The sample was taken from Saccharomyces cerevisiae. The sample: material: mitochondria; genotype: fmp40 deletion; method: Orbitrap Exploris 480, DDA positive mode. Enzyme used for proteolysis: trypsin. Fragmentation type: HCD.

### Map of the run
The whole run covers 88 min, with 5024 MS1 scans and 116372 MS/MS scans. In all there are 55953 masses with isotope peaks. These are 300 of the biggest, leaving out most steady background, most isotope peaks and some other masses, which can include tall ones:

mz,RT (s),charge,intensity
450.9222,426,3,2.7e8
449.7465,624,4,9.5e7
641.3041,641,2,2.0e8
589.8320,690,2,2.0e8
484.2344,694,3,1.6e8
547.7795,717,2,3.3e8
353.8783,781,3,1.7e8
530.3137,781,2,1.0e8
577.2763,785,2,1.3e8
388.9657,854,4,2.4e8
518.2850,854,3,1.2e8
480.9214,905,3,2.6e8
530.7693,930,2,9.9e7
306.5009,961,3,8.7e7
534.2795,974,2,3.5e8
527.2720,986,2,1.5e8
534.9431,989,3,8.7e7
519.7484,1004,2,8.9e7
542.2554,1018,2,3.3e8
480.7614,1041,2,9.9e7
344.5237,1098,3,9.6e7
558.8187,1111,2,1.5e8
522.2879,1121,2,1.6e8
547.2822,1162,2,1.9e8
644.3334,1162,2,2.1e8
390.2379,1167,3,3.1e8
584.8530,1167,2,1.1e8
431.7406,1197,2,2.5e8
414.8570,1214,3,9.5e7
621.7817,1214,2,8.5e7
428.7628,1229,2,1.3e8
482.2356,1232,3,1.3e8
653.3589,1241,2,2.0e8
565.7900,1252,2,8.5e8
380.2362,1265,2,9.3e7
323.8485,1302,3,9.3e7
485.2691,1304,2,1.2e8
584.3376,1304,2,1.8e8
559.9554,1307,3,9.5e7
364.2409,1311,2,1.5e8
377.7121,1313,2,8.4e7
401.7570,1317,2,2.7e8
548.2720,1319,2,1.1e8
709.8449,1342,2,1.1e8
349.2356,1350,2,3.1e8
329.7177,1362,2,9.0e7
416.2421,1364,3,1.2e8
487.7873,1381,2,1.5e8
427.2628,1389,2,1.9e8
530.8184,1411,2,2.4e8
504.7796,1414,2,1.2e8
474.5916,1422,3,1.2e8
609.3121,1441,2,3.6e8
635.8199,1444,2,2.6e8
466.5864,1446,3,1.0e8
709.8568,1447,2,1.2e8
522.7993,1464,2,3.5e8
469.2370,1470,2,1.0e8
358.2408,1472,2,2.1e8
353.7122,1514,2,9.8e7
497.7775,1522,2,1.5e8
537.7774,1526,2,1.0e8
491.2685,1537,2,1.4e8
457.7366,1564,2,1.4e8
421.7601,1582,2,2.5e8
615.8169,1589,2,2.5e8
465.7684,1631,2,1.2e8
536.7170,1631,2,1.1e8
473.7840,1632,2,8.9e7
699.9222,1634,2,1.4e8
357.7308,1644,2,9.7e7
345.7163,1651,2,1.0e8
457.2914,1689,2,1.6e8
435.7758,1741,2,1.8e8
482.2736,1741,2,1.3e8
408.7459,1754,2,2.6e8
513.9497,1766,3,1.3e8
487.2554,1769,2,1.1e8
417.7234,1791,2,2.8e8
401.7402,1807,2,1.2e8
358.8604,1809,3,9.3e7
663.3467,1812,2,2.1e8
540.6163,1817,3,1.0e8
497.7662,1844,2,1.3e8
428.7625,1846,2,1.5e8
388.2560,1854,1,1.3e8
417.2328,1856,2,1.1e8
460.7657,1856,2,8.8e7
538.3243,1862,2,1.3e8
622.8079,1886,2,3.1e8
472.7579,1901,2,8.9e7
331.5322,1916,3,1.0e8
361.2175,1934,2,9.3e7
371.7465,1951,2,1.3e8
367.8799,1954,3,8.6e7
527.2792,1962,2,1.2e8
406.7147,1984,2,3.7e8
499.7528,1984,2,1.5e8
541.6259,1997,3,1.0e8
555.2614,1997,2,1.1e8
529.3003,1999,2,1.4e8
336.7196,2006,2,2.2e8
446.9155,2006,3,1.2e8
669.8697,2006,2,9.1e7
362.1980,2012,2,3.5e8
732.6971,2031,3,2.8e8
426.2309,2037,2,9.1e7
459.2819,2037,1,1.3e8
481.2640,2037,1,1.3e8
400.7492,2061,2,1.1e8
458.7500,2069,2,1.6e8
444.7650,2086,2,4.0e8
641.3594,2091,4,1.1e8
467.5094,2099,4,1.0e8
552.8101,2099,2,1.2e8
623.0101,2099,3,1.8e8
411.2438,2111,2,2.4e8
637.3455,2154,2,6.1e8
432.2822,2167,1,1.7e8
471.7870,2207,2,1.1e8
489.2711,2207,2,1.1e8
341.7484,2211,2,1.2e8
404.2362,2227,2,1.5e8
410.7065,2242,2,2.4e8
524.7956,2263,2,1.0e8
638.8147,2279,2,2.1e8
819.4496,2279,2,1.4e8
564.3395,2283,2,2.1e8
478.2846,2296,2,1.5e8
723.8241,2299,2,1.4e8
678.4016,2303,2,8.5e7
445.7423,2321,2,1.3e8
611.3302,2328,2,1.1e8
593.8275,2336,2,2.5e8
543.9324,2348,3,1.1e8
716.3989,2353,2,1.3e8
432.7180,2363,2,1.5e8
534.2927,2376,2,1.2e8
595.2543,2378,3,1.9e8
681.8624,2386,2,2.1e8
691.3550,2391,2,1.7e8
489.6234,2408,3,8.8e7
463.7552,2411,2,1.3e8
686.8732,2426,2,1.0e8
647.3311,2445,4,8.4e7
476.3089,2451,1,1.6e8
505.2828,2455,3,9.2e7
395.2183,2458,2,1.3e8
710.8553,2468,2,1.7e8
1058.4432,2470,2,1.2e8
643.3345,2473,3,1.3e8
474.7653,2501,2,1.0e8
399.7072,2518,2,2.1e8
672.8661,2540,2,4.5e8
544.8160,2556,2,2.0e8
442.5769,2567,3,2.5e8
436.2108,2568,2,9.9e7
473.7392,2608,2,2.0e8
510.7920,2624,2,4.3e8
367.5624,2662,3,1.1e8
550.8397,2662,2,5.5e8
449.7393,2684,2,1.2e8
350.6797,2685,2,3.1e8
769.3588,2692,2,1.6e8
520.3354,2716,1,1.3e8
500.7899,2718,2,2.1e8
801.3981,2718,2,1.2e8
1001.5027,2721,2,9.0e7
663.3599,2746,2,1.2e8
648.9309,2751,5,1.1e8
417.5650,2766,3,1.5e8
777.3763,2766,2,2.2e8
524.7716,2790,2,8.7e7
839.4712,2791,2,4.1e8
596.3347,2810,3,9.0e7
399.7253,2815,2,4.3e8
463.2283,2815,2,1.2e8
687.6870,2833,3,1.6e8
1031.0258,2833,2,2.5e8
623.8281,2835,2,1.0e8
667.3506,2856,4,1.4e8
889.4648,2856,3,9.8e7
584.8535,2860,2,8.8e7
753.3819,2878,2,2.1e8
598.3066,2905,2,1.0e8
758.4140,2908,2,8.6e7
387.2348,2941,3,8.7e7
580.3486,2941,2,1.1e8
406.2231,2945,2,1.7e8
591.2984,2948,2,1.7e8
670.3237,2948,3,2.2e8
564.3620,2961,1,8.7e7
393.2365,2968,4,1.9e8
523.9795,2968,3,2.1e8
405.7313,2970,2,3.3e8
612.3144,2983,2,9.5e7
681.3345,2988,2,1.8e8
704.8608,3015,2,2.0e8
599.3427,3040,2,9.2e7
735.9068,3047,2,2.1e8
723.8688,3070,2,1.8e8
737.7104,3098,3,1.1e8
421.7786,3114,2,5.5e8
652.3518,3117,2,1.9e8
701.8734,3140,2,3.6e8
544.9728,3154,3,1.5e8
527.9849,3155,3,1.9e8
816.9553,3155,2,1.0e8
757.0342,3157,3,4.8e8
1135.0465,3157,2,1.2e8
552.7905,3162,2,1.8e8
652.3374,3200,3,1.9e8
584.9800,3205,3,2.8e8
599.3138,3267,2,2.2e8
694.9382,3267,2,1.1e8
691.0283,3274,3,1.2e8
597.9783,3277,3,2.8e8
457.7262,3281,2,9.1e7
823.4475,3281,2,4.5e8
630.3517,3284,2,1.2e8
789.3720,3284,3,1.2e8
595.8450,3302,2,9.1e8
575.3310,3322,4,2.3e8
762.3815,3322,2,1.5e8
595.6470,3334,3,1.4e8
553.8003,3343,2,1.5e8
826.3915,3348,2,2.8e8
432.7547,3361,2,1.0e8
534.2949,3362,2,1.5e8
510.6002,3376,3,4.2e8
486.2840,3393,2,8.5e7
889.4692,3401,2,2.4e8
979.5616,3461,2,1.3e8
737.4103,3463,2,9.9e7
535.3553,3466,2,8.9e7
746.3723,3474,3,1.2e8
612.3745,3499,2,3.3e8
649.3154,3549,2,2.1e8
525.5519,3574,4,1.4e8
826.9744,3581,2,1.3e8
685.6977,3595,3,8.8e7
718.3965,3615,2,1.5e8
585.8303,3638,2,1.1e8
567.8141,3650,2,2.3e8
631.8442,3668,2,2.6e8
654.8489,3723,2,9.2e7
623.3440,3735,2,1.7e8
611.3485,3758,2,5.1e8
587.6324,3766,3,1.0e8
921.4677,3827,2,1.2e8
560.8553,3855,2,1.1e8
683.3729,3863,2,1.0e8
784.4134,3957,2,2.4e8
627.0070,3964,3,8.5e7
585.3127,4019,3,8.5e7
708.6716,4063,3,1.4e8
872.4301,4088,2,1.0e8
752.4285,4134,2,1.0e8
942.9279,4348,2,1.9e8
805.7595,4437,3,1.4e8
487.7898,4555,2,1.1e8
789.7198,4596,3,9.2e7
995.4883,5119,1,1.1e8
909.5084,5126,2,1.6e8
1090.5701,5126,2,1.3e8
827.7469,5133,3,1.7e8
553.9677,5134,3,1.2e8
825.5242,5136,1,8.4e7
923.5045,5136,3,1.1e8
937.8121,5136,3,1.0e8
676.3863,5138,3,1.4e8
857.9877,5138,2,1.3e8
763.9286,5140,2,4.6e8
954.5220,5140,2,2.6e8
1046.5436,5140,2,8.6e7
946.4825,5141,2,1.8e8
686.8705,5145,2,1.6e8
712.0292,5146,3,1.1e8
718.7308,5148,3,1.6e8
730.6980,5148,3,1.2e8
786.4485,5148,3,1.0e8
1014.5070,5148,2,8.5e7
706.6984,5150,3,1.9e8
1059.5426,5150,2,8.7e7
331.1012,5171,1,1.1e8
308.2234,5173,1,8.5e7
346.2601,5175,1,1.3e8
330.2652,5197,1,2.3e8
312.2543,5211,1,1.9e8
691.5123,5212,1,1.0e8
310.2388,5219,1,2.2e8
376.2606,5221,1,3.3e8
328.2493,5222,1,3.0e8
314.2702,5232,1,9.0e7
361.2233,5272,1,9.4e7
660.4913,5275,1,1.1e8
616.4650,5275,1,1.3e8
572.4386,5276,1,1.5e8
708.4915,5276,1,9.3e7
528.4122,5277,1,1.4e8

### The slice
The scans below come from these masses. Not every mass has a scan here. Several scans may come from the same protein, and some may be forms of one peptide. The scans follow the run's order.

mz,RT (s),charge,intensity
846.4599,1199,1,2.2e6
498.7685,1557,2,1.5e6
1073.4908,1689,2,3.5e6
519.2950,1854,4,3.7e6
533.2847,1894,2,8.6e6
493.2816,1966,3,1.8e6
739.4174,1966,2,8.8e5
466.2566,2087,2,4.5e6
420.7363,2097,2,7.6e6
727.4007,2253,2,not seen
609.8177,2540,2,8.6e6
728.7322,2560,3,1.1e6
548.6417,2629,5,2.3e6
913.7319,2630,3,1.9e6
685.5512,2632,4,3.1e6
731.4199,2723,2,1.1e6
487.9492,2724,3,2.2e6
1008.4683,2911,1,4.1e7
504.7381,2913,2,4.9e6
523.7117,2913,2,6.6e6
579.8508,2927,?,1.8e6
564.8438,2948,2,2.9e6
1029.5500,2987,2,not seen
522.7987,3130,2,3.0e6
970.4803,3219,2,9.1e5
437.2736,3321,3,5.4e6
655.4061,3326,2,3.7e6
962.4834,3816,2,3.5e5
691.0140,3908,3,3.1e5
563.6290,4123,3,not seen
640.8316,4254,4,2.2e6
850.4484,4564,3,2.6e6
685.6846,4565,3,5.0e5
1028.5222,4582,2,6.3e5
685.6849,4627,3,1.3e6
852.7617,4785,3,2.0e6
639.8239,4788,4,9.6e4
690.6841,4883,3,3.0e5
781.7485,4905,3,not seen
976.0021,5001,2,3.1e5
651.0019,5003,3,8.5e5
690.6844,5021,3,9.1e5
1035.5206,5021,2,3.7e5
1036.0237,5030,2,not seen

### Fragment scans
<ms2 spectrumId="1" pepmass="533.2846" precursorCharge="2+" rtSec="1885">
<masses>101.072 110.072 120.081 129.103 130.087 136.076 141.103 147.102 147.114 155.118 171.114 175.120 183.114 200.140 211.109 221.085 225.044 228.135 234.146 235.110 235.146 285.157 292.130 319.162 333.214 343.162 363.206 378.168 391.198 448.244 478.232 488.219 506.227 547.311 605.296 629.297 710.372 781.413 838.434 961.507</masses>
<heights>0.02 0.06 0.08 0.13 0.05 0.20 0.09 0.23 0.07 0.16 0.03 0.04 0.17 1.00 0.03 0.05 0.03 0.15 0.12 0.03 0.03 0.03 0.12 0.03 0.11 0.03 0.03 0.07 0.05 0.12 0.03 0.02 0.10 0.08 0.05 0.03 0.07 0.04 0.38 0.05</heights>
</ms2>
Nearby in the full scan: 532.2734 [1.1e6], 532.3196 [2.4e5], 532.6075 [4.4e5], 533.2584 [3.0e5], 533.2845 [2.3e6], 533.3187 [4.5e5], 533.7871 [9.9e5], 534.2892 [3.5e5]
Suggested sequence: NIGAYVDVSK
Confidence: 99%
Not ruled out: -
Assigned peaks:
147.114 y_1
234.146 y_2
333.214 y_3
448.244 y_4
547.311 y_5
710.372 y_6
781.413 y_7
838.434 y_8
228.135 b_2
285.157 b_3
129.103 y_1-H2O
130.087 y_1-NH3
211.109 b_2-NH3
200.140 a_2
171.114 internal IG
235.110 internal AY
292.130 internal GAY
378.168 internal YVD
391.198 internal GAYV
136.076 immonium Y

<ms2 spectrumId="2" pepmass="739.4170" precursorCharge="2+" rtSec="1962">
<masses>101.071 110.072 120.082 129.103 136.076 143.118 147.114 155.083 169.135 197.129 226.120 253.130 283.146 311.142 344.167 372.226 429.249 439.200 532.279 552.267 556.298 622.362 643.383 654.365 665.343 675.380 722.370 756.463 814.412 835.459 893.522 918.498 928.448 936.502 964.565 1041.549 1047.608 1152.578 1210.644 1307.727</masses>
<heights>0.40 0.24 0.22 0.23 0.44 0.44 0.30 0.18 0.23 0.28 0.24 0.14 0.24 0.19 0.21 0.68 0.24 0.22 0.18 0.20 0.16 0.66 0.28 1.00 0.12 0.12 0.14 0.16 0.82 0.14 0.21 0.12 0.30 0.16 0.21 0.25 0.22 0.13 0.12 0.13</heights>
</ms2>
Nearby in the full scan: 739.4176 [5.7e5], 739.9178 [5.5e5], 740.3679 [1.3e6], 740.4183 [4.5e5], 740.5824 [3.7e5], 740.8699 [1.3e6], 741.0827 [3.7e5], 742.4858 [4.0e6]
Suggested sequence: GIPVM[Oxidation]AHIGLTPQK
Confidence: 99%
Not ruled out: -
Assigned peaks:
147.114 y_1
372.226 y_3
643.383 y_6
756.463 y_7
893.522 y_8
964.565 y_9
556.298 y_10++
1210.644 y_11
1307.727 y_12
654.365 y_12++
722.370 b_7
835.459 b_8
129.103 y_1-H2O
1047.608 y_10-CH4SO
622.362 y_12-CH4SO++
143.118 a_2
344.167 internal PVM[Oxidation]
552.267 internal PVM[Oxidation]AH
101.071 immonium Q
110.072 immonium H
Apparently also in the isolation window: YFQLNPSNSPNAK/2 at m/z 740.37, with b_2 311.142, y_4 429.249, b_3 439.200, y_8 814.412, y_9 928.448

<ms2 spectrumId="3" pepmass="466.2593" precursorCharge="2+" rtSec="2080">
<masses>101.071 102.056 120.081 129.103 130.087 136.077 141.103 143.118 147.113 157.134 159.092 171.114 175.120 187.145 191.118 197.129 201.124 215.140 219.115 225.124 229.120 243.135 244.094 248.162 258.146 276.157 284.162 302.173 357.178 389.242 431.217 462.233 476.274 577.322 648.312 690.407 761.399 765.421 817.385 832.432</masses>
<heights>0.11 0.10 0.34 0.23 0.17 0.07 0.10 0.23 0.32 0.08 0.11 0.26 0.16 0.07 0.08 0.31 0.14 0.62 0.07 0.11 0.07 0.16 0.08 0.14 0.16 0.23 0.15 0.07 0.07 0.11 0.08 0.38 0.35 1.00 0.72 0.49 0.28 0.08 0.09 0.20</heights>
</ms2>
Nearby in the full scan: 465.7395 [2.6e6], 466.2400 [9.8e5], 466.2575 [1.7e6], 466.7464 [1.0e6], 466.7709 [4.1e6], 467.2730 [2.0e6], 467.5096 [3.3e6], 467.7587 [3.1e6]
Suggested sequence: VAIWSAER
Confidence: 90%
Not ruled out: -
Assigned peaks:
175.120 y_1
462.233 y_4
648.312 y_5
761.399 y_6
832.432 y_7
171.114 b_2
143.118 a_2
102.056 immonium E
159.092 immonium W

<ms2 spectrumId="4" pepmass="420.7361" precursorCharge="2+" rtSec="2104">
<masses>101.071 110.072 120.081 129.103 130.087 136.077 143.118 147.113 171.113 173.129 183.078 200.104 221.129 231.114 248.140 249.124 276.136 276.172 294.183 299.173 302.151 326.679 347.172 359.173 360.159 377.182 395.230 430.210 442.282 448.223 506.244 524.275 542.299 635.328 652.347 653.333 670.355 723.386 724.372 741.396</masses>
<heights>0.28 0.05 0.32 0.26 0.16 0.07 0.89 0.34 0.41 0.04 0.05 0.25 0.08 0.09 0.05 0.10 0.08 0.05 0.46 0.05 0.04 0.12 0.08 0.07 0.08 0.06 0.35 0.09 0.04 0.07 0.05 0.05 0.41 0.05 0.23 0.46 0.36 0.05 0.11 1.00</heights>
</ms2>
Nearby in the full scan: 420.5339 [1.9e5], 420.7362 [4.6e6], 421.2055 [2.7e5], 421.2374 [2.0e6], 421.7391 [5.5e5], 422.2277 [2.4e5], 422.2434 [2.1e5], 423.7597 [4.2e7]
Suggested sequence: VAQFTFK
Confidence: 99%
Not ruled out: -
Assigned peaks:
147.113 y_1
294.183 y_2
395.230 y_3
542.299 y_4
670.355 y_5
741.396 y_6
171.113 b_2
299.173 b_3
129.103 y_1-H2O
130.087 y_1-NH3
276.172 y_2-H2O
652.347 y_5-H2O
653.333 y_5-NH3
326.679 y_5-H2O++
723.386 y_6-H2O
724.372 y_6-NH3
143.118 a_2
200.104 internal AQ
221.129 internal FT-CO
231.114 internal FT-H2O
248.140 internal QF-CO
249.124 internal FT
276.136 internal QF
347.172 internal AQF
359.173 internal QFT-H2O
377.182 internal QFT
448.223 internal AQFT
101.071 immonium Q
120.081 immonium F

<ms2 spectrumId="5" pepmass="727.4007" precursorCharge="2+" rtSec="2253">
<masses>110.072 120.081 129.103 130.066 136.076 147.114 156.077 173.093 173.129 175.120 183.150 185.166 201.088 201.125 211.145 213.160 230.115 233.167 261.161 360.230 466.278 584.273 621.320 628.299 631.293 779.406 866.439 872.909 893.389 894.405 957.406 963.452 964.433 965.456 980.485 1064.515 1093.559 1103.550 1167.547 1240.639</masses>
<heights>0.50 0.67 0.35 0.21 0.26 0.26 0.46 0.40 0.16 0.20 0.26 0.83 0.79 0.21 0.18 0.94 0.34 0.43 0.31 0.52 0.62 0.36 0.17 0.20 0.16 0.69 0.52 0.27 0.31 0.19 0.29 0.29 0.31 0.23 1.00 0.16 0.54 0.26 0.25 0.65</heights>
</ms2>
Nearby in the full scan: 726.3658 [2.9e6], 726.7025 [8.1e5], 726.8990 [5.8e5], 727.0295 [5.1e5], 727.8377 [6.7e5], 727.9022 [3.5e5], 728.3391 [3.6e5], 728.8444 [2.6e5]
Suggested sequence: VIFLNSPTDYRK at M+1
Confidence: 99%
Not ruled out: -
Assigned peaks:
147.114 y_1
466.278 y_3
779.406 y_6
866.439 y_7
980.485 y_8
1093.559 y_9
1240.639 y_10
213.160 b_2
360.230 b_3
129.103 y_1-H2O
963.452 y_8-NH3
185.166 a_2
233.167 internal IF-CO
261.161 internal IF
120.081 immonium F
136.076 immonium Y

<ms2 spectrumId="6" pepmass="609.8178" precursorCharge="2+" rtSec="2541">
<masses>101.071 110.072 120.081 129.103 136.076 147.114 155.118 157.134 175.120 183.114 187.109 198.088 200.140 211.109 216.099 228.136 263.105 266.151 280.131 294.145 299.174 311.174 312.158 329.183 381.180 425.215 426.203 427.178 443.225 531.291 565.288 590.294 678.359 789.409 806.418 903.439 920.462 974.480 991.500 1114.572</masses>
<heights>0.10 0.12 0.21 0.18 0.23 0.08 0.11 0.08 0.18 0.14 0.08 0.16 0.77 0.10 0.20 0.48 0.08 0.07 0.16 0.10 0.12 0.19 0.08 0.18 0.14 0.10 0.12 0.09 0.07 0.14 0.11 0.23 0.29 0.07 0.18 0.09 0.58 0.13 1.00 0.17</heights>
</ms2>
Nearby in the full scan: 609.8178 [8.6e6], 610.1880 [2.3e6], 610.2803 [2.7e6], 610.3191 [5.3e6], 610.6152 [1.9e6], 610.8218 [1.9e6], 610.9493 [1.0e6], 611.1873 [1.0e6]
Suggested sequence: NLANQFNLER
Confidence: 99%
Not ruled out: -
Assigned peaks:
175.120 y_1
531.291 y_4
678.359 y_5
806.418 y_6
920.462 y_7
991.500 y_8
228.136 b_2
299.174 b_3
903.439 y_7-NH3
974.480 y_8-NH3
211.109 b_2-NH3
200.140 a_2
101.071 immonium Q
120.081 immonium F

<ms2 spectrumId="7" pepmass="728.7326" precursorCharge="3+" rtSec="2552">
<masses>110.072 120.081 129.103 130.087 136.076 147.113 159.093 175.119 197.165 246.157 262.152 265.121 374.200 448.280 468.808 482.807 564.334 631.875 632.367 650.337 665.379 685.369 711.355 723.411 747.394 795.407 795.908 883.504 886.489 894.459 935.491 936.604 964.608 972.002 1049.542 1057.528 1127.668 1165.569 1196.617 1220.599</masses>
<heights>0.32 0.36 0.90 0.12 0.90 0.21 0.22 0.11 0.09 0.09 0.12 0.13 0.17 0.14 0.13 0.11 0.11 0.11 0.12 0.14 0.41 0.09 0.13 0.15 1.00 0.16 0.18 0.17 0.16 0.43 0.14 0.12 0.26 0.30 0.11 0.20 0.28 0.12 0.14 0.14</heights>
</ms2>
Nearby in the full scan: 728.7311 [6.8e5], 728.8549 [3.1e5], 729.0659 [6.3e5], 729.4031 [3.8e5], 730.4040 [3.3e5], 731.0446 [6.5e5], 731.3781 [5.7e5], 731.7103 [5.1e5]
Suggested sequence: KIPRPVSSVYYFPSDTSIK
Confidence: 90%
Not ruled out: -
Assigned peaks:
147.113 y_1
448.280 y_4
650.337 y_6
747.394 y_7
374.200 y_7++
894.459 y_8
1057.528 y_9
1220.599 y_10
972.002 y_17++
964.608 b_9
482.807 b_9++
1127.668 b_10
564.334 b_10++
129.103 y_1-H2O
130.087 y_1-NH3
936.604 a_9
120.081 immonium F
136.076 immonium Y

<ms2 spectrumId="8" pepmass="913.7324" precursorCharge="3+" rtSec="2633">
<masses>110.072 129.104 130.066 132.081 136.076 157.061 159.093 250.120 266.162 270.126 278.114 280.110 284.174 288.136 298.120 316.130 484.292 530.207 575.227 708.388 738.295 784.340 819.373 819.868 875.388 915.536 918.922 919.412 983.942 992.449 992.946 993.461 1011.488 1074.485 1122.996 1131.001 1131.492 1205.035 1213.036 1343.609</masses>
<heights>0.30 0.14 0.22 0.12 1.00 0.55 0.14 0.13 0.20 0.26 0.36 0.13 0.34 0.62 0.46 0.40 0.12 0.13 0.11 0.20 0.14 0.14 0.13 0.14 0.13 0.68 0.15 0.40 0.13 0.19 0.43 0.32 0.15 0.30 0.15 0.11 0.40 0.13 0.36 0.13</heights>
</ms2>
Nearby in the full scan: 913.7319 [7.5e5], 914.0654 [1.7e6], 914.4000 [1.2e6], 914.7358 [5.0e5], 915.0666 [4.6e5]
Suggested sequence: EWYNYFAQASHTDDSTDSHTVHK
Confidence: 90%
Not ruled out: -
Assigned peaks:
284.174 y_2
484.292 y_4
708.388 y_6
1011.488 y_9
819.373 y_15++
918.922 y_17++
992.449 y_18++
1131.001 y_20++
316.130 b_2
129.104 y_1-H2O
266.162 y_2-H2O
993.461 y_9-H2O
983.942 y_18-NH3++
298.120 b_2-H2O
575.227 b_4-H2O
738.295 b_5-H2O
288.136 a_2
250.120 internal YN-CO
278.114 internal YN
110.072 immonium H
136.076 immonium Y
159.093 immonium W
819.868 y_15++ 13C
992.946 y_18++ 13C

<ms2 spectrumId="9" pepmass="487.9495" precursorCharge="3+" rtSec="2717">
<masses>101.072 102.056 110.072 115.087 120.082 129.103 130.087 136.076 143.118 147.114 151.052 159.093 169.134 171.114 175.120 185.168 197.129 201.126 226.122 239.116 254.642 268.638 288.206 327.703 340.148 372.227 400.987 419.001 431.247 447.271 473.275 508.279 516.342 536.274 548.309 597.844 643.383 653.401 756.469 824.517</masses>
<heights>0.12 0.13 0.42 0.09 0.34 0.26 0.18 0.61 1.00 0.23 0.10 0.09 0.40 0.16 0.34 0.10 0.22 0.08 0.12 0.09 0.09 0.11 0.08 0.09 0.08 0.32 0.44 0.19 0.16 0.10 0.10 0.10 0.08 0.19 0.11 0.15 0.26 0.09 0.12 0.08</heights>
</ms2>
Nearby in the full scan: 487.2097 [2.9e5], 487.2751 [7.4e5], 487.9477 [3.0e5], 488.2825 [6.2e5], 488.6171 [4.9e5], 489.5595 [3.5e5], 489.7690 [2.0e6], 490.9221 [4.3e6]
Compared with scan 2, the neutral mass is about 15.99 Da lighter. The peaks in common include scan 2's y_1, y_3, y_6 and y_7. Moved by the same mass, divided by the ion's charge: that scan's y_10++ to 548.309.
Suggested sequence: GIPVMAHIGLTPQK
Confidence: 99%
Not ruled out: -
Assigned peaks:
147.114 y_1
372.227 y_3
473.275 y_4
643.383 y_6
756.469 y_7
447.271 y_8++
548.309 y_10++
597.844 y_11++
431.247 y_12+++
171.114 b_2
129.103 y_1-H2O
130.087 y_1-NH3
143.118 a_2
340.148 internal MAH
536.274 internal PVMAH
101.072 immonium Q
110.072 immonium H

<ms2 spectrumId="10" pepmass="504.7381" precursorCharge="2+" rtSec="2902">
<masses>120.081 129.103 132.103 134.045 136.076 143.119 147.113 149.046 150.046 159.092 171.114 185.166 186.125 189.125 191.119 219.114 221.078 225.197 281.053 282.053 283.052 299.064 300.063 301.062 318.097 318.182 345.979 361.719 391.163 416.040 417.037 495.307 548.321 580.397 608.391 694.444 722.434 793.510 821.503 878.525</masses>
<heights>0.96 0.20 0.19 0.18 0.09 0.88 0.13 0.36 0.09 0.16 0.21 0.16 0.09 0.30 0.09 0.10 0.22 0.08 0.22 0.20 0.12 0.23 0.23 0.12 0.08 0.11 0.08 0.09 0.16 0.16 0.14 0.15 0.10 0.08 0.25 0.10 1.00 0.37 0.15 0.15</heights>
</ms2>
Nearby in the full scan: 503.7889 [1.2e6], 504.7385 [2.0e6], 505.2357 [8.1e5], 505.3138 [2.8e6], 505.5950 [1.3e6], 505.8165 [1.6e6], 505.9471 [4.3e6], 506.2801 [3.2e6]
Suggested sequence: GIFAGDINSD
Confidence: 90%
Not ruled out: -
Assigned peaks:
134.045 y_1
221.078 y_2
171.114 b_2
318.182 b_3
318.097 y_3-NH3
143.119 a_2
391.163 internal FAGD
120.081 immonium F

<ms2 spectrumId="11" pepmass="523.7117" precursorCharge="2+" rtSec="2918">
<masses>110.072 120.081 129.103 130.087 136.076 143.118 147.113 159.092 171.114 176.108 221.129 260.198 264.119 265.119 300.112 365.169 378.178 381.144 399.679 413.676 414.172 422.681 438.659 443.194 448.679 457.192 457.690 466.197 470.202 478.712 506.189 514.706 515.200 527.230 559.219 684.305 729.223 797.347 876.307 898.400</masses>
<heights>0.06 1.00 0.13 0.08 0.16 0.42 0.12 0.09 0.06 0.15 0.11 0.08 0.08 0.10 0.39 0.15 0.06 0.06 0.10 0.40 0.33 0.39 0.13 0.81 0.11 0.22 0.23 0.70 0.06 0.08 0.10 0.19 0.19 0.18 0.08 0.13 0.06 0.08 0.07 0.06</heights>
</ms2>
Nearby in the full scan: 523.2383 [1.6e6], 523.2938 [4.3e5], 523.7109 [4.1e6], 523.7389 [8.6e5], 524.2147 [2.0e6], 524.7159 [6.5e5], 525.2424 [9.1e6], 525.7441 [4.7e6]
Suggested sequence: none found

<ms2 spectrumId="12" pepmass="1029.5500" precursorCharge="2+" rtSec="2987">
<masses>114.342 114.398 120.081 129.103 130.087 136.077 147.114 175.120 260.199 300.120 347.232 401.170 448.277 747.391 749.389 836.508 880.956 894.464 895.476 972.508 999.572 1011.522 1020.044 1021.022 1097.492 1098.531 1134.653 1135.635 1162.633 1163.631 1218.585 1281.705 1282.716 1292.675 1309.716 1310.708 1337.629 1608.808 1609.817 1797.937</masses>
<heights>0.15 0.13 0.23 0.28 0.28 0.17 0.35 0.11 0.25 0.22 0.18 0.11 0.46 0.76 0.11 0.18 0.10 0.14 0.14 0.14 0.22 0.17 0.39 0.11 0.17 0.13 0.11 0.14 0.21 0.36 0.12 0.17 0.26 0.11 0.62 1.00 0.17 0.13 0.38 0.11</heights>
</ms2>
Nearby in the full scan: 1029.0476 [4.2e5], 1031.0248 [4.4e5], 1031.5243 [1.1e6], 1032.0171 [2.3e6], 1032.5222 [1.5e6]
Suggested sequence: IPRPVSSVYYFPSDTSIK at M+2
Confidence: 90%
Not ruled out: -
Assigned peaks:
147.114 y_1
260.199 y_2
347.232 y_3
448.277 y_4
747.391 y_7
894.464 y_8
836.508 b_8
999.572 b_9
1162.633 b_10
1309.716 b_11
1608.808 b_14
129.103 y_1-H2O
130.087 y_1-NH3
1292.675 b_11-NH3
1281.705 a_11
1020.044 precursor-NH3++
300.120 internal PSD
401.170 internal PSDT
120.081 immonium F
136.077 immonium Y
1163.631 b_10 13C
1282.716 a_11 13C
1310.708 b_11 13C
1609.817 b_14 13C

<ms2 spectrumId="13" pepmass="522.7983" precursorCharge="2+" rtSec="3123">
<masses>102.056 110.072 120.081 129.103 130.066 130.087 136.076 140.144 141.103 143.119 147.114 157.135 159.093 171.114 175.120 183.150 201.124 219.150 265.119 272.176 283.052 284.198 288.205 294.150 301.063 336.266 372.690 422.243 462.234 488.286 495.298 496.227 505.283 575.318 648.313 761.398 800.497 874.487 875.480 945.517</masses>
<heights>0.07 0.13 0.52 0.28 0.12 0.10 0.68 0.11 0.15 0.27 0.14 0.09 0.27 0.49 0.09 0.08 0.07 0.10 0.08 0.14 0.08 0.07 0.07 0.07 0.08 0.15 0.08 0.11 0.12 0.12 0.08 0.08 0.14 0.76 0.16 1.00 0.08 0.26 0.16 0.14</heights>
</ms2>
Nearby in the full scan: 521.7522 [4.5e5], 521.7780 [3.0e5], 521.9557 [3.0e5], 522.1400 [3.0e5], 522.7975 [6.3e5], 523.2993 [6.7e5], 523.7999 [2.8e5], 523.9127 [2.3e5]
Against scan 3, this peptide measures about 113.08 Da heavier. Recurring here: scan 3's b_2. Moved by the same mass: scan 3's y_1 to 288.205 (y_2 here), y_4 to 575.318 (y_5 here), y_5 to 761.398 (y_6 here), y_6 to 874.487 (y_7 here), y_7 to 945.517 (y_8 here).
Suggested sequence: VAIWSAERI
Confidence: 99%
Not ruled out: -
Assigned peaks:
288.205 y_2
488.286 y_4
575.318 y_5
761.398 y_6
874.487 y_7
945.517 y_8
171.114 b_2
284.198 b_3
372.690 y_6-NH3++
143.119 a_2
102.056 immonium E
159.093 immonium W

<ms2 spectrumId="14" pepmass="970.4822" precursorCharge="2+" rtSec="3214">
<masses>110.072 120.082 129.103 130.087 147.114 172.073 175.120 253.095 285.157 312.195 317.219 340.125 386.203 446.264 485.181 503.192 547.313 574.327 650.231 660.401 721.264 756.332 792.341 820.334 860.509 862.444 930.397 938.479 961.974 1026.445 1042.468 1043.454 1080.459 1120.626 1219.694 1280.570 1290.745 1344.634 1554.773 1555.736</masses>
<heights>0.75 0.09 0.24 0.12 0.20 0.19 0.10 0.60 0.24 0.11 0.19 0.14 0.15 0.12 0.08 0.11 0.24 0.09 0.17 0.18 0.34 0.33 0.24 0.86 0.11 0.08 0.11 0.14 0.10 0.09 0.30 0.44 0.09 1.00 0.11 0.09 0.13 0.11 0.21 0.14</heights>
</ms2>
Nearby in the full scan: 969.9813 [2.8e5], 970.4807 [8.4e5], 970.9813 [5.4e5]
Suggested sequence: HDSYM[Oxidation]AVPYTVITEGIK
Confidence: 99%
Not ruled out: -
Assigned peaks:
147.114 y_1
317.219 y_3
446.264 y_4
547.313 y_5
660.401 y_6
860.509 y_8
1120.626 y_10
1219.694 y_11
1290.745 y_12
253.095 b_2
340.125 b_3
503.192 b_4
650.231 b_5
721.264 b_6
820.334 b_7
1080.459 b_9
1280.570 b_11
129.103 y_1-H2O
130.087 y_1-NH3
485.181 b_4-H2O
756.332 b_7-CH4SO
792.341 a_7
938.479 precursor-CH4SO++
961.974 precursor-NH3++
574.327 internal PYTVI
110.072 immonium H

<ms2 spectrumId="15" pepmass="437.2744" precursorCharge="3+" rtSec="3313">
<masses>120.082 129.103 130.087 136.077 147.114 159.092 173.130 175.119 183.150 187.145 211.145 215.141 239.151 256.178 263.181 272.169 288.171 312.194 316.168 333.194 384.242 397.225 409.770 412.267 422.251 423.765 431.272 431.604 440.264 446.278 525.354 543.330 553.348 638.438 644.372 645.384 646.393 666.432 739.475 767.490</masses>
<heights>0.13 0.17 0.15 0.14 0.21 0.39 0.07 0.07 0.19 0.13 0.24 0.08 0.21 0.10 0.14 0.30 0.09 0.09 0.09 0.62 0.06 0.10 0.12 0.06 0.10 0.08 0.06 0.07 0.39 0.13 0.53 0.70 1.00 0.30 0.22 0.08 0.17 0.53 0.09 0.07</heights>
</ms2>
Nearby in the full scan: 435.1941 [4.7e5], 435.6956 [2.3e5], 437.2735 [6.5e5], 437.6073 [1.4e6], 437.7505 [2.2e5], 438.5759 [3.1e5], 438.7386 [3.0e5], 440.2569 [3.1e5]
Suggested sequence: VRPSLLTPLWK
Confidence: 99%
Not ruled out: -
Assigned peaks:
147.114 y_1
333.194 y_2
446.278 y_3
543.330 y_4
272.169 y_4++
256.178 b_2
440.264 b_4
553.348 b_5
666.432 b_6
384.242 b_7++
129.103 y_1-H2O
130.087 y_1-NH3
316.168 y_2-NH3
239.151 b_2-NH3
422.251 b_4-H2O
423.765 b_8-H2O++
412.267 a_4
525.354 a_5
638.438 a_6
431.272 precursor-H2O+++
183.150 internal PL-CO
187.145 internal LT-CO
211.145 internal PL
215.141 internal LT
312.194 internal LTP
397.225 internal PLW
159.092 immonium W
431.604 precursor-H2O+++ 13C

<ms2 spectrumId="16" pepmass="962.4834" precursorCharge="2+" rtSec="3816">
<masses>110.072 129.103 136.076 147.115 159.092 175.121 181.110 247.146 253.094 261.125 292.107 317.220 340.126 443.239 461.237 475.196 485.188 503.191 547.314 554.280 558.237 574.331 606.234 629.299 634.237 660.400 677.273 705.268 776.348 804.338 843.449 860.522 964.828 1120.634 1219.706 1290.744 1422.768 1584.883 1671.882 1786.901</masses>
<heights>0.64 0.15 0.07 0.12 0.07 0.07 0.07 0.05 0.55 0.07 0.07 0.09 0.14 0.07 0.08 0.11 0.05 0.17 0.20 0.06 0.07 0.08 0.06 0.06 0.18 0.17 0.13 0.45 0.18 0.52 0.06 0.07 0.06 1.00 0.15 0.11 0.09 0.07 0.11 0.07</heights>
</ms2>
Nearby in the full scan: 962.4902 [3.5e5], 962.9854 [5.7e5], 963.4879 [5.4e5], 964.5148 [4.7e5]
Compared with scan 14, the neutral mass is about 16.00 Da lighter. Shared peaks include scan 14's y_1, y_3, y_5, y_6, y_8, y_10, y_11 and y_12. Moved by the same mass: scan 14's b_5 to 634.237, b_6 to 705.268, b_7 to 804.338.
Suggested sequence: HDSYMAVPYTVITEGIK
Confidence: 99%
Not ruled out: -
Assigned peaks:
147.115 y_1
317.220 y_3
547.314 y_5
660.400 y_6
860.522 y_8
1120.634 y_10
1219.706 y_11
1290.744 y_12
1671.882 y_15
1786.901 y_16
253.094 b_2
340.126 b_3
503.191 b_4
634.237 b_5
705.268 b_6
804.338 b_7
129.103 y_1-H2O
485.188 b_4-H2O
475.196 a_4
677.273 a_6
776.348 a_7
261.125 internal PY
574.331 internal PYTVI
110.072 immonium H
136.076 immonium Y

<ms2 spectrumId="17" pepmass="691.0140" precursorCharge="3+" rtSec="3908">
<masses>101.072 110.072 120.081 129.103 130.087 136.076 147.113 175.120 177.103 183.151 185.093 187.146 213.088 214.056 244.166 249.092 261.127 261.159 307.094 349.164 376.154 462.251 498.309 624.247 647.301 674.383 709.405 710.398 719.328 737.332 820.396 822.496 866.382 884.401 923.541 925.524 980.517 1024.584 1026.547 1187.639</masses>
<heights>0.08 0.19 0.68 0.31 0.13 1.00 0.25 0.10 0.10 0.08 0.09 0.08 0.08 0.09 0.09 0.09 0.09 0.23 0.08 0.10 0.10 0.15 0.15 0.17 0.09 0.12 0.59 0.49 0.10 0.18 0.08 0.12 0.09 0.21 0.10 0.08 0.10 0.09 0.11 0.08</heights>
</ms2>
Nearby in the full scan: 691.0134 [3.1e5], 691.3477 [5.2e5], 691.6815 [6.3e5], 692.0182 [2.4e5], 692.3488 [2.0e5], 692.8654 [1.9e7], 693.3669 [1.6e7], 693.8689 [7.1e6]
Suggested sequence: TM[Oxidation]LM[Oxidation]DLFYTTIPNHLTK
Confidence: 99%
Not ruled out: -
Assigned peaks:
147.113 y_1
498.309 y_4
709.405 y_6
822.496 y_7
923.541 y_8
1024.584 y_9
1187.639 y_10
249.092 b_2
624.247 b_5
737.332 b_6
884.401 b_7
129.103 y_1-H2O
130.087 y_1-NH3
185.093 b_2-CH4SO
719.328 b_6-H2O
820.396 b_7-CH4SO
866.382 b_7-H2O
261.127 internal M[Oxidation]L
349.164 internal PNH
462.251 internal IPNH
110.072 immonium H
120.081 immonium F
136.076 immonium Y

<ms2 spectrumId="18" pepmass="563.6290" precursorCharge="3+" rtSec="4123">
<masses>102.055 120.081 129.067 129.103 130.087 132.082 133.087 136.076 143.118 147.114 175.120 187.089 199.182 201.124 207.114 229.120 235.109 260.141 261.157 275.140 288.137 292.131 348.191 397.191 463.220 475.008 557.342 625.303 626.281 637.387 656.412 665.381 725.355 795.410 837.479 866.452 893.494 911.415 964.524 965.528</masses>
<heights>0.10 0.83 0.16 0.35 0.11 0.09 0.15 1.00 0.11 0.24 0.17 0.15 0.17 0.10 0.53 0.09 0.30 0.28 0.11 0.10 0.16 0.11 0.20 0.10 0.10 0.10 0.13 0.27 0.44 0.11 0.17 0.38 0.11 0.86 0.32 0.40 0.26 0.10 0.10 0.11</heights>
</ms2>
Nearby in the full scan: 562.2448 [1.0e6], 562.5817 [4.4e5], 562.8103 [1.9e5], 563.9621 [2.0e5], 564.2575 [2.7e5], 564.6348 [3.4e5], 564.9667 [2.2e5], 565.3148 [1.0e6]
Suggested sequence: RFITFLDAVYDSGGK
Confidence: 99%
Not ruled out: -
Assigned peaks:
147.114 y_1
261.157 y_3
348.191 y_4
463.220 y_5
626.281 y_6
725.355 y_7
911.415 y_9
665.381 b_5
893.494 b_7
964.524 b_8
129.103 y_1-H2O
130.087 y_1-NH3
637.387 a_5
201.124 internal LD-CO
229.120 internal LD
120.081 immonium F
136.076 immonium Y
965.528 b_8 13C

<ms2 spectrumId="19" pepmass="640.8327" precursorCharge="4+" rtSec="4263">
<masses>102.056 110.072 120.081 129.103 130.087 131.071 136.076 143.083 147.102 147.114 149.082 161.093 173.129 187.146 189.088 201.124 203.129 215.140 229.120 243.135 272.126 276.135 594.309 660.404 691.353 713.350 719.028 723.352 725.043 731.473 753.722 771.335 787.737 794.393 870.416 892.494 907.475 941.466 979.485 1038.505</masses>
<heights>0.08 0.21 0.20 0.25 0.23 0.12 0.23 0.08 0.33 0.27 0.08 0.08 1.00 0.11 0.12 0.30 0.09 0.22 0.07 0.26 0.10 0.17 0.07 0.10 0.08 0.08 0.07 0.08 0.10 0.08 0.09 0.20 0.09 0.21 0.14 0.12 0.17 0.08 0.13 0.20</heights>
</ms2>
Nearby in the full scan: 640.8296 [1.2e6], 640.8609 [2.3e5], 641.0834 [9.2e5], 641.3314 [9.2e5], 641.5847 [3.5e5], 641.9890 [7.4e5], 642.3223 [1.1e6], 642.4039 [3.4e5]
Suggested sequence: SLTSTIQQFRDDELEHLDTAIK
Confidence: 60%
Not ruled out: -
Assigned peaks:
147.114 y_1
660.404 y_6
979.485 y_16++
753.722 y_19+++
201.124 b_2
129.103 y_1-H2O
130.087 y_1-NH3
173.129 a_2
102.056 immonium E
110.072 immonium H
120.081 immonium F

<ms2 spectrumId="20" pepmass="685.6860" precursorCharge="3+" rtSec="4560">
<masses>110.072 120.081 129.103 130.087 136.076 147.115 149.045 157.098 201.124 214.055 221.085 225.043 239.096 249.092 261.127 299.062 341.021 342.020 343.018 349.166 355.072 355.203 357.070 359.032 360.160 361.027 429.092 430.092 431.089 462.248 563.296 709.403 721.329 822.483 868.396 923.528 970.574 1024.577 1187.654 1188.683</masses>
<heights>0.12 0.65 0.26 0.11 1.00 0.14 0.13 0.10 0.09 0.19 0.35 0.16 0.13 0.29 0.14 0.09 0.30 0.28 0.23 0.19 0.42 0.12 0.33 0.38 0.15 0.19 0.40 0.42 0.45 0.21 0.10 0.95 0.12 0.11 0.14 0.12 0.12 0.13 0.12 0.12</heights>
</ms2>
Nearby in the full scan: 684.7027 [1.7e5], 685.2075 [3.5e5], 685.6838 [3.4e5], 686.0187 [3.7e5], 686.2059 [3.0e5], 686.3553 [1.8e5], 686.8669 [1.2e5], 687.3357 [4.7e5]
Relative to scan 17, the neutral mass is about 15.98 Da lighter. Shared peaks include scan 17's b_2, y_1, y_6, y_7, y_8, y_9 and y_10.
Suggested sequence: TM[Oxidation]LMDLFYTTIPNHLTK
Confidence: 90%
Not ruled out: TMLM[Oxidation]DLFYTTIPNHLTK, 5%
Localization is not certain.
Assigned peaks for the first candidate:
147.115 y_1
709.403 y_6
355.203 y_6++
822.483 y_7
923.528 y_8
1024.577 y_9
1187.654 y_10
249.092 b_2
721.329 b_6
868.396 b_7
129.103 y_1-H2O
130.087 y_1-NH3
261.127 internal M[Oxidation]L
360.160 internal LMD
462.248 internal IPNH
563.296 internal PNHLT
110.072 immonium H
120.081 immonium F
136.076 immonium Y

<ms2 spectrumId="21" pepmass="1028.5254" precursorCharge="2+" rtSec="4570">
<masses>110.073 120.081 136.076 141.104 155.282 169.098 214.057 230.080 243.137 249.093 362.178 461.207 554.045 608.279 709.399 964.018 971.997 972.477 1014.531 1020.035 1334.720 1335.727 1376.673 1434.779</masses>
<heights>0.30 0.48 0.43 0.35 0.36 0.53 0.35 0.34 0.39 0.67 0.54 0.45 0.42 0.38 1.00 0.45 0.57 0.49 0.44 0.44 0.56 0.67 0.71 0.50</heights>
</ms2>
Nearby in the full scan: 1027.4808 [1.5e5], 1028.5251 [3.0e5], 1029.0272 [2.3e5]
Suggested sequence: TM[Oxidation]LMDLFYTTIPNHLTK at M+1
Confidence: 45%
Not ruled out: -
Assigned peaks:
709.399 y_6
1334.720 y_11
249.093 b_2
362.178 b_3
110.073 immonium H
120.081 immonium F
136.076 immonium Y
1335.727 y_11 13C

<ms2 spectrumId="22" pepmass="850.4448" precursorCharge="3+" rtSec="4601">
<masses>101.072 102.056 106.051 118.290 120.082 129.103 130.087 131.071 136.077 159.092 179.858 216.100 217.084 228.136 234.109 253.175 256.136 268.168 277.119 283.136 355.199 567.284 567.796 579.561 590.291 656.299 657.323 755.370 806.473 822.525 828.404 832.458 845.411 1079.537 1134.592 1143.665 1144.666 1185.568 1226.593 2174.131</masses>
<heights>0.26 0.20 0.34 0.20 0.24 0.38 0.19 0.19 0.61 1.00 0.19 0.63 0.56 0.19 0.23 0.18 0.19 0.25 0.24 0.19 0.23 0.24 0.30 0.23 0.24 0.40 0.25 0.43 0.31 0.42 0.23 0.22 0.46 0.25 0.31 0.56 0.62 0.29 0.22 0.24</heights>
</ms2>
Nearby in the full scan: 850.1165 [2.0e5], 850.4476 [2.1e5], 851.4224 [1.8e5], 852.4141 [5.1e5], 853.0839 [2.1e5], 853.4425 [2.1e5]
Suggested sequence: unassigned

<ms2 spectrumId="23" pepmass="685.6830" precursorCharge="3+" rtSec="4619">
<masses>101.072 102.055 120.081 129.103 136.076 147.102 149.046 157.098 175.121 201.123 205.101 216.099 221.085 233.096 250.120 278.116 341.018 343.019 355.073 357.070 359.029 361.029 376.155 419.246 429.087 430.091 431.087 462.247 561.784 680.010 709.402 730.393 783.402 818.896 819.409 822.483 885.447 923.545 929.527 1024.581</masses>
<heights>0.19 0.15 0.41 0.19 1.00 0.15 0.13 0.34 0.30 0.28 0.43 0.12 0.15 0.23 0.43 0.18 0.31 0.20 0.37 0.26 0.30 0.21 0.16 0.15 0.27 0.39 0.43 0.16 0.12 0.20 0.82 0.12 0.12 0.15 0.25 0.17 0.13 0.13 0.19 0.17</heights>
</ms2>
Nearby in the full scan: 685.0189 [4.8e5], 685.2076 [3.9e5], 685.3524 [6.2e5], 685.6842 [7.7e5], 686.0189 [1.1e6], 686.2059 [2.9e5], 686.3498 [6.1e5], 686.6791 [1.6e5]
The same precursor as scan 20. A modification may sit on another residue here, which would move the fragments between the two sites. The peaks in common include that scan's y_6, y_7 and y_9.
Suggested sequence: TMLM[Oxidation]DLFYTTIPNHLTK
Confidence: 90%
Not ruled out: -
Assigned peaks:
709.402 y_6
822.483 y_7
1024.581 y_9
233.096 b_2
129.103 y_1-H2O
205.101 a_2
680.010 precursor-NH3+++
376.155 internal LM[Oxidation]D
462.247 internal IPNH
120.081 immonium F
136.076 immonium Y

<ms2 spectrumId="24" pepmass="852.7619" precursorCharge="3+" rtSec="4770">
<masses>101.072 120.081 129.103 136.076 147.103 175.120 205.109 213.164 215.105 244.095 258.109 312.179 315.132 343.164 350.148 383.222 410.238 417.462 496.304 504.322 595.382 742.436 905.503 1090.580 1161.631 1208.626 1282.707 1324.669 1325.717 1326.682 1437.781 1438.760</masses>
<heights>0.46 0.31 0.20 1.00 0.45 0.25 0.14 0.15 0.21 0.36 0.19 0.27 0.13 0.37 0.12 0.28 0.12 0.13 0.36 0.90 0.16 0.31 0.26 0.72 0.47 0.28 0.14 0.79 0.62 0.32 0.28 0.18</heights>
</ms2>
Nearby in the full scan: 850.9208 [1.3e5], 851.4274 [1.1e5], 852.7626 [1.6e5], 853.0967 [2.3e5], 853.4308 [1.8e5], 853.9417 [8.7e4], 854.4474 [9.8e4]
Suggested sequence: VDQAGELGADYIYAGQYFVLAHR
Confidence: 99%
Not ruled out: -
Assigned peaks:
175.120 y_1
312.179 y_2
383.222 y_3
496.304 y_4
595.382 y_5
742.436 y_6
905.503 y_7
1090.580 y_9
1161.631 y_10
1324.669 y_11
1437.781 y_12
215.105 b_2
343.164 b_3
244.095 internal DQ
258.109 internal AGE
315.132 internal DQA
101.072 immonium Q
120.081 immonium F
136.076 immonium Y

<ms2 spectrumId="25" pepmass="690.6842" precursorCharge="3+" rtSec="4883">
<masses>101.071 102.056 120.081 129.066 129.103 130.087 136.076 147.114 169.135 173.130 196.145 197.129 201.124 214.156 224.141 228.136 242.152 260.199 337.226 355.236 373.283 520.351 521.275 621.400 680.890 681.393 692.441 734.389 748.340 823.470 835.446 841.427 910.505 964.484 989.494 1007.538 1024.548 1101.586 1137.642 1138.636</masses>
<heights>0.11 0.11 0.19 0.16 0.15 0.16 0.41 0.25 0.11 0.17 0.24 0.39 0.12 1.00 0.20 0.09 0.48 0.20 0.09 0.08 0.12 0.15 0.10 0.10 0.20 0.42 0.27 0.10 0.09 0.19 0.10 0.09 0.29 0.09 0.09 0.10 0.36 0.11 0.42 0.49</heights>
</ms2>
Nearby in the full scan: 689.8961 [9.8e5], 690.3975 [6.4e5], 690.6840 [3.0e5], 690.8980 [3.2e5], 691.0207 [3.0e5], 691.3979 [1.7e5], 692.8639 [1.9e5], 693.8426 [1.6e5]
Suggested sequence: SLLQMQELYETAM[Oxidation]QLQK
Confidence: 90%
Not ruled out: -
Assigned peaks:
147.114 y_1
734.389 y_6
835.446 y_7
964.484 y_8
201.124 b_2
129.103 y_1-H2O
130.087 y_1-NH3
173.130 a_2
101.071 immonium Q
102.056 immonium E
136.076 immonium Y

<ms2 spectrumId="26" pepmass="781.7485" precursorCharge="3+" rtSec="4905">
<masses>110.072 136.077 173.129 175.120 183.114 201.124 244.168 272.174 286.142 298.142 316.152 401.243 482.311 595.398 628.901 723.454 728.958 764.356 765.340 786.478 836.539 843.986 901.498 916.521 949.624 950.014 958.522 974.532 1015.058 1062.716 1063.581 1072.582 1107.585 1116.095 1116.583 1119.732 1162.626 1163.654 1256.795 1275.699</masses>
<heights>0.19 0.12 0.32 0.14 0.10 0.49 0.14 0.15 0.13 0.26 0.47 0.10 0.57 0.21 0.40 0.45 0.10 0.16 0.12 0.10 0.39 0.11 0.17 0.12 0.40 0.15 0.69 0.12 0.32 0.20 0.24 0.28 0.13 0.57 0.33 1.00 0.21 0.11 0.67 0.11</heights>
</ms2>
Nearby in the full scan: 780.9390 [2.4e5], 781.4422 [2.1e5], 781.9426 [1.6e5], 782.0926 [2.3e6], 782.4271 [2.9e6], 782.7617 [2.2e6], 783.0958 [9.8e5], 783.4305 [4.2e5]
Suggested sequence: not identified

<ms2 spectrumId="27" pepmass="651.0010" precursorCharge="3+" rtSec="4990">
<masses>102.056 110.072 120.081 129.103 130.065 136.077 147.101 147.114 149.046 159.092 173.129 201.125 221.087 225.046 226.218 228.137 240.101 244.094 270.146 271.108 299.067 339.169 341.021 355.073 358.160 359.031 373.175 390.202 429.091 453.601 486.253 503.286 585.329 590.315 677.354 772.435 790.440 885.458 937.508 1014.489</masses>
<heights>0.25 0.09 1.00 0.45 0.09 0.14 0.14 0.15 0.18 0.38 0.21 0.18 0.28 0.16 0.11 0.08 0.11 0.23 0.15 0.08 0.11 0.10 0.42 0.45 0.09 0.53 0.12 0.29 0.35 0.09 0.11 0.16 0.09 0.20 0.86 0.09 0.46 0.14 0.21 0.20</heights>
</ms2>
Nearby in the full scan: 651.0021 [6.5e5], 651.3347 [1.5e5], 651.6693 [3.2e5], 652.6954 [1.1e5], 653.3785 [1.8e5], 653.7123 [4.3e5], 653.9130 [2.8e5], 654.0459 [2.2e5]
Suggested sequence: VKEDLWNEFLSSINEK
Confidence: 99%
Not ruled out: -
Assigned peaks:
147.114 y_1
390.202 y_3
503.286 y_4
590.315 y_5
677.354 y_6
790.440 y_7
937.508 y_8
585.329 b_5
885.458 b_7
1014.489 b_8
129.103 y_1-H2O
373.175 y_3-NH3
772.435 y_7-H2O
173.129 internal LS-CO
201.125 internal LS
228.137 internal IN
244.094 internal NE
102.056 immonium E
120.081 immonium F
159.092 immonium W

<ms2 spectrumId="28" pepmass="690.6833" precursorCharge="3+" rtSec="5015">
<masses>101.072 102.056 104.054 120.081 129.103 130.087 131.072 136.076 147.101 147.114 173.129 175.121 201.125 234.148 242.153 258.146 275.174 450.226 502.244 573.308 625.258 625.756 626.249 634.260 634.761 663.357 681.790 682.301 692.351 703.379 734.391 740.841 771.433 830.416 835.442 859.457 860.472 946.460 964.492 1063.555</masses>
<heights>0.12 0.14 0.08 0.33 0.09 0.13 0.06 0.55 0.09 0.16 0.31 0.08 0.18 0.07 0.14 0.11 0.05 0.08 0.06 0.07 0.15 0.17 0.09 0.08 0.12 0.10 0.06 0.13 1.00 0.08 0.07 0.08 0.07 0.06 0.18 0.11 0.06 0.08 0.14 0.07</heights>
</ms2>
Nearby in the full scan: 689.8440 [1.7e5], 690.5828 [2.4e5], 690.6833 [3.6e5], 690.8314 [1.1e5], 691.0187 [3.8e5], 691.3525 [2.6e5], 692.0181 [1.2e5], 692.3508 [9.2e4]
Same precursor as scan 25, but 2 min later. Shared peaks include that scan's b_2, y_1, y_6, y_7 and y_8.
Suggested sequence: SLLQMQELYETAM[Oxidation]QLQK
Confidence: 99%
Not ruled out: -
Assigned peaks:
147.114 y_1
275.174 y_2
663.357 y_5
734.391 y_6
835.442 y_7
964.492 y_8
201.125 b_2
573.308 b_5
830.416 b_7
129.103 y_1-H2O
130.087 y_1-NH3
258.146 y_2-NH3
1063.555 y_9-CH4SO
173.129 a_2
242.153 internal LQ
101.072 immonium Q
102.056 immonium E
104.054 immonium M
136.076 immonium Y

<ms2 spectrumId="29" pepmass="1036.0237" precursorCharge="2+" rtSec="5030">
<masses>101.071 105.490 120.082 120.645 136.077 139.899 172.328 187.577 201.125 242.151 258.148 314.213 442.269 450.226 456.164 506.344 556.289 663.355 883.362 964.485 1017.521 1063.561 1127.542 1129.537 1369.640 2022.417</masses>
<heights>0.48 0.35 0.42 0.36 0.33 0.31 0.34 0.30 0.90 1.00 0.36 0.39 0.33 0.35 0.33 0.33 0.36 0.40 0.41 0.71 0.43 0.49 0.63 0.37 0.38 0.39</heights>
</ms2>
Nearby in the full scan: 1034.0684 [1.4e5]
Suggested sequence: SLLQMQELYETAM[Oxidation]QLQK at M+1
Confidence: 90%
Not ruled out: -
Assigned peaks:
663.355 y_5
964.485 y_8
1127.542 y_9
201.125 b_2
314.213 b_3
442.269 b_4
258.148 y_2-NH3
556.289 b_5-NH3
242.151 internal LQ
101.071 immonium Q
136.077 immonium Y

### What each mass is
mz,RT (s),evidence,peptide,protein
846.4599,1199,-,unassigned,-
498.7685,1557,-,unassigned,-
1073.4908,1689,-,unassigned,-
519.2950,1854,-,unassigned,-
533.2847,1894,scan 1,NIGAYVDVSK,AFG1
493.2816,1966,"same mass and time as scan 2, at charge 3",GIPVM[Oxidation]AHIGLTPQK,ECM31
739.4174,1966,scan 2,GIPVM[Oxidation]AHIGLTPQK,ECM31
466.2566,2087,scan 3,VAIWSAER,CAT5
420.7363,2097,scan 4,VAQFTFK,AFG1
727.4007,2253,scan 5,VIFLNSPTDYRK at M+1,AFG1
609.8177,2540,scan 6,NLANQFNLER,CAT5
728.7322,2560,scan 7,KIPRPVSSVYYFPSDTSIK,AFG1
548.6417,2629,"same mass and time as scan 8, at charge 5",EWYNYFAQASHTDDSTDSHTVHK,AFG1
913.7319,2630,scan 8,EWYNYFAQASHTDDSTDSHTVHK,AFG1
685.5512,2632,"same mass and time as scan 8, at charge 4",EWYNYFAQASHTDDSTDSHTVHK,AFG1
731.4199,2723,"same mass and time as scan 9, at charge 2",GIPVMAHIGLTPQK,ECM31
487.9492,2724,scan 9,GIPVMAHIGLTPQK,ECM31
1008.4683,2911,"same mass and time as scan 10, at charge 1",GIFAGDINSD,COX12
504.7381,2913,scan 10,GIFAGDINSD,COX12
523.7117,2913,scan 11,unassigned,-
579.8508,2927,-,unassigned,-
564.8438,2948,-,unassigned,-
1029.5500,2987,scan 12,IPRPVSSVYYFPSDTSIK at M+2,AFG1
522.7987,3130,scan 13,VAIWSAERI,CAT5
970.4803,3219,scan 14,HDSYM[Oxidation]AVPYTVITEGIK,CAT5
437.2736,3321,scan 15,VRPSLLTPLWK,CAT5
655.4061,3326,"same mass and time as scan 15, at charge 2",VRPSLLTPLWK,CAT5
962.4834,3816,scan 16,HDSYMAVPYTVITEGIK,CAT5
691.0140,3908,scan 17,TM[Oxidation]LM[Oxidation]DLFYTTIPNHLTK,AFG1
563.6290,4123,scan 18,RFITFLDAVYDSGGK,AFG1
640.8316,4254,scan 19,SLTSTIQQFRDDELEHLDTAIK (uncertain),"CAT5, if the peptide is right"
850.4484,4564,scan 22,unassigned,-
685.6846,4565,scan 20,TM[Oxidation]LMDLFYTTIPNHLTK (site uncertain),AFG1
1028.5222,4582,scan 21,TM[Oxidation]LMDLFYTTIPNHLTK at M+1 (only a guess),"AFG1, if the peptide is right"
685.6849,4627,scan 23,TMLM[Oxidation]DLFYTTIPNHLTK,AFG1
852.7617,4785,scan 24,VDQAGELGADYIYAGQYFVLAHR,CAT5
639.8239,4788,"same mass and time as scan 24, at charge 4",VDQAGELGADYIYAGQYFVLAHR,CAT5
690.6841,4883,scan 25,SLLQMQELYETAM[Oxidation]QLQK,ECM31
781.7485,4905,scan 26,unassigned,-
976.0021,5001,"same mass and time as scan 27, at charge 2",VKEDLWNEFLSSINEK,ECM31
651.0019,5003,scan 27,VKEDLWNEFLSSINEK,ECM31
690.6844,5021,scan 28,SLLQMQELYETAM[Oxidation]QLQK,ECM31
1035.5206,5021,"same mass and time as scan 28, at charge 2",SLLQMQELYETAM[Oxidation]QLQK,ECM31
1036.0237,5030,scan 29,SLLQMQELYETAM[Oxidation]QLQK at M+1,ECM31

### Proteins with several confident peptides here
- Scans 1, 4, 5, 7, 8, 12, 17, 18, 20 and 23: 8 peptides of Protein AFG1 (AFG1, P32317). These scans cover residues 104-113, 133-149, 268-297, 313-335, 359-365 and 405-419 of its 509 residues. Scan 21 may belong here too.
- Scans 2, 9, 25, 27, 28 and 29: 3 peptides of 3-methyl-2-oxobutanoate hydroxymethyltransferase (ECM31, P38122). These scans cover residues 160-173, 187-203 and 297-312 of its 312 residues.
- Scans 3, 6, 13, 14, 15, 16 and 24: 6 peptides of 5-demethoxyubiquinone hydroxylase, mitochondrial (CAT5, P41735). These scans cover residues 58-80, 111-121, 160-169, 204-220 and 225-233 of its 233 residues. Scan 19 may belong here too.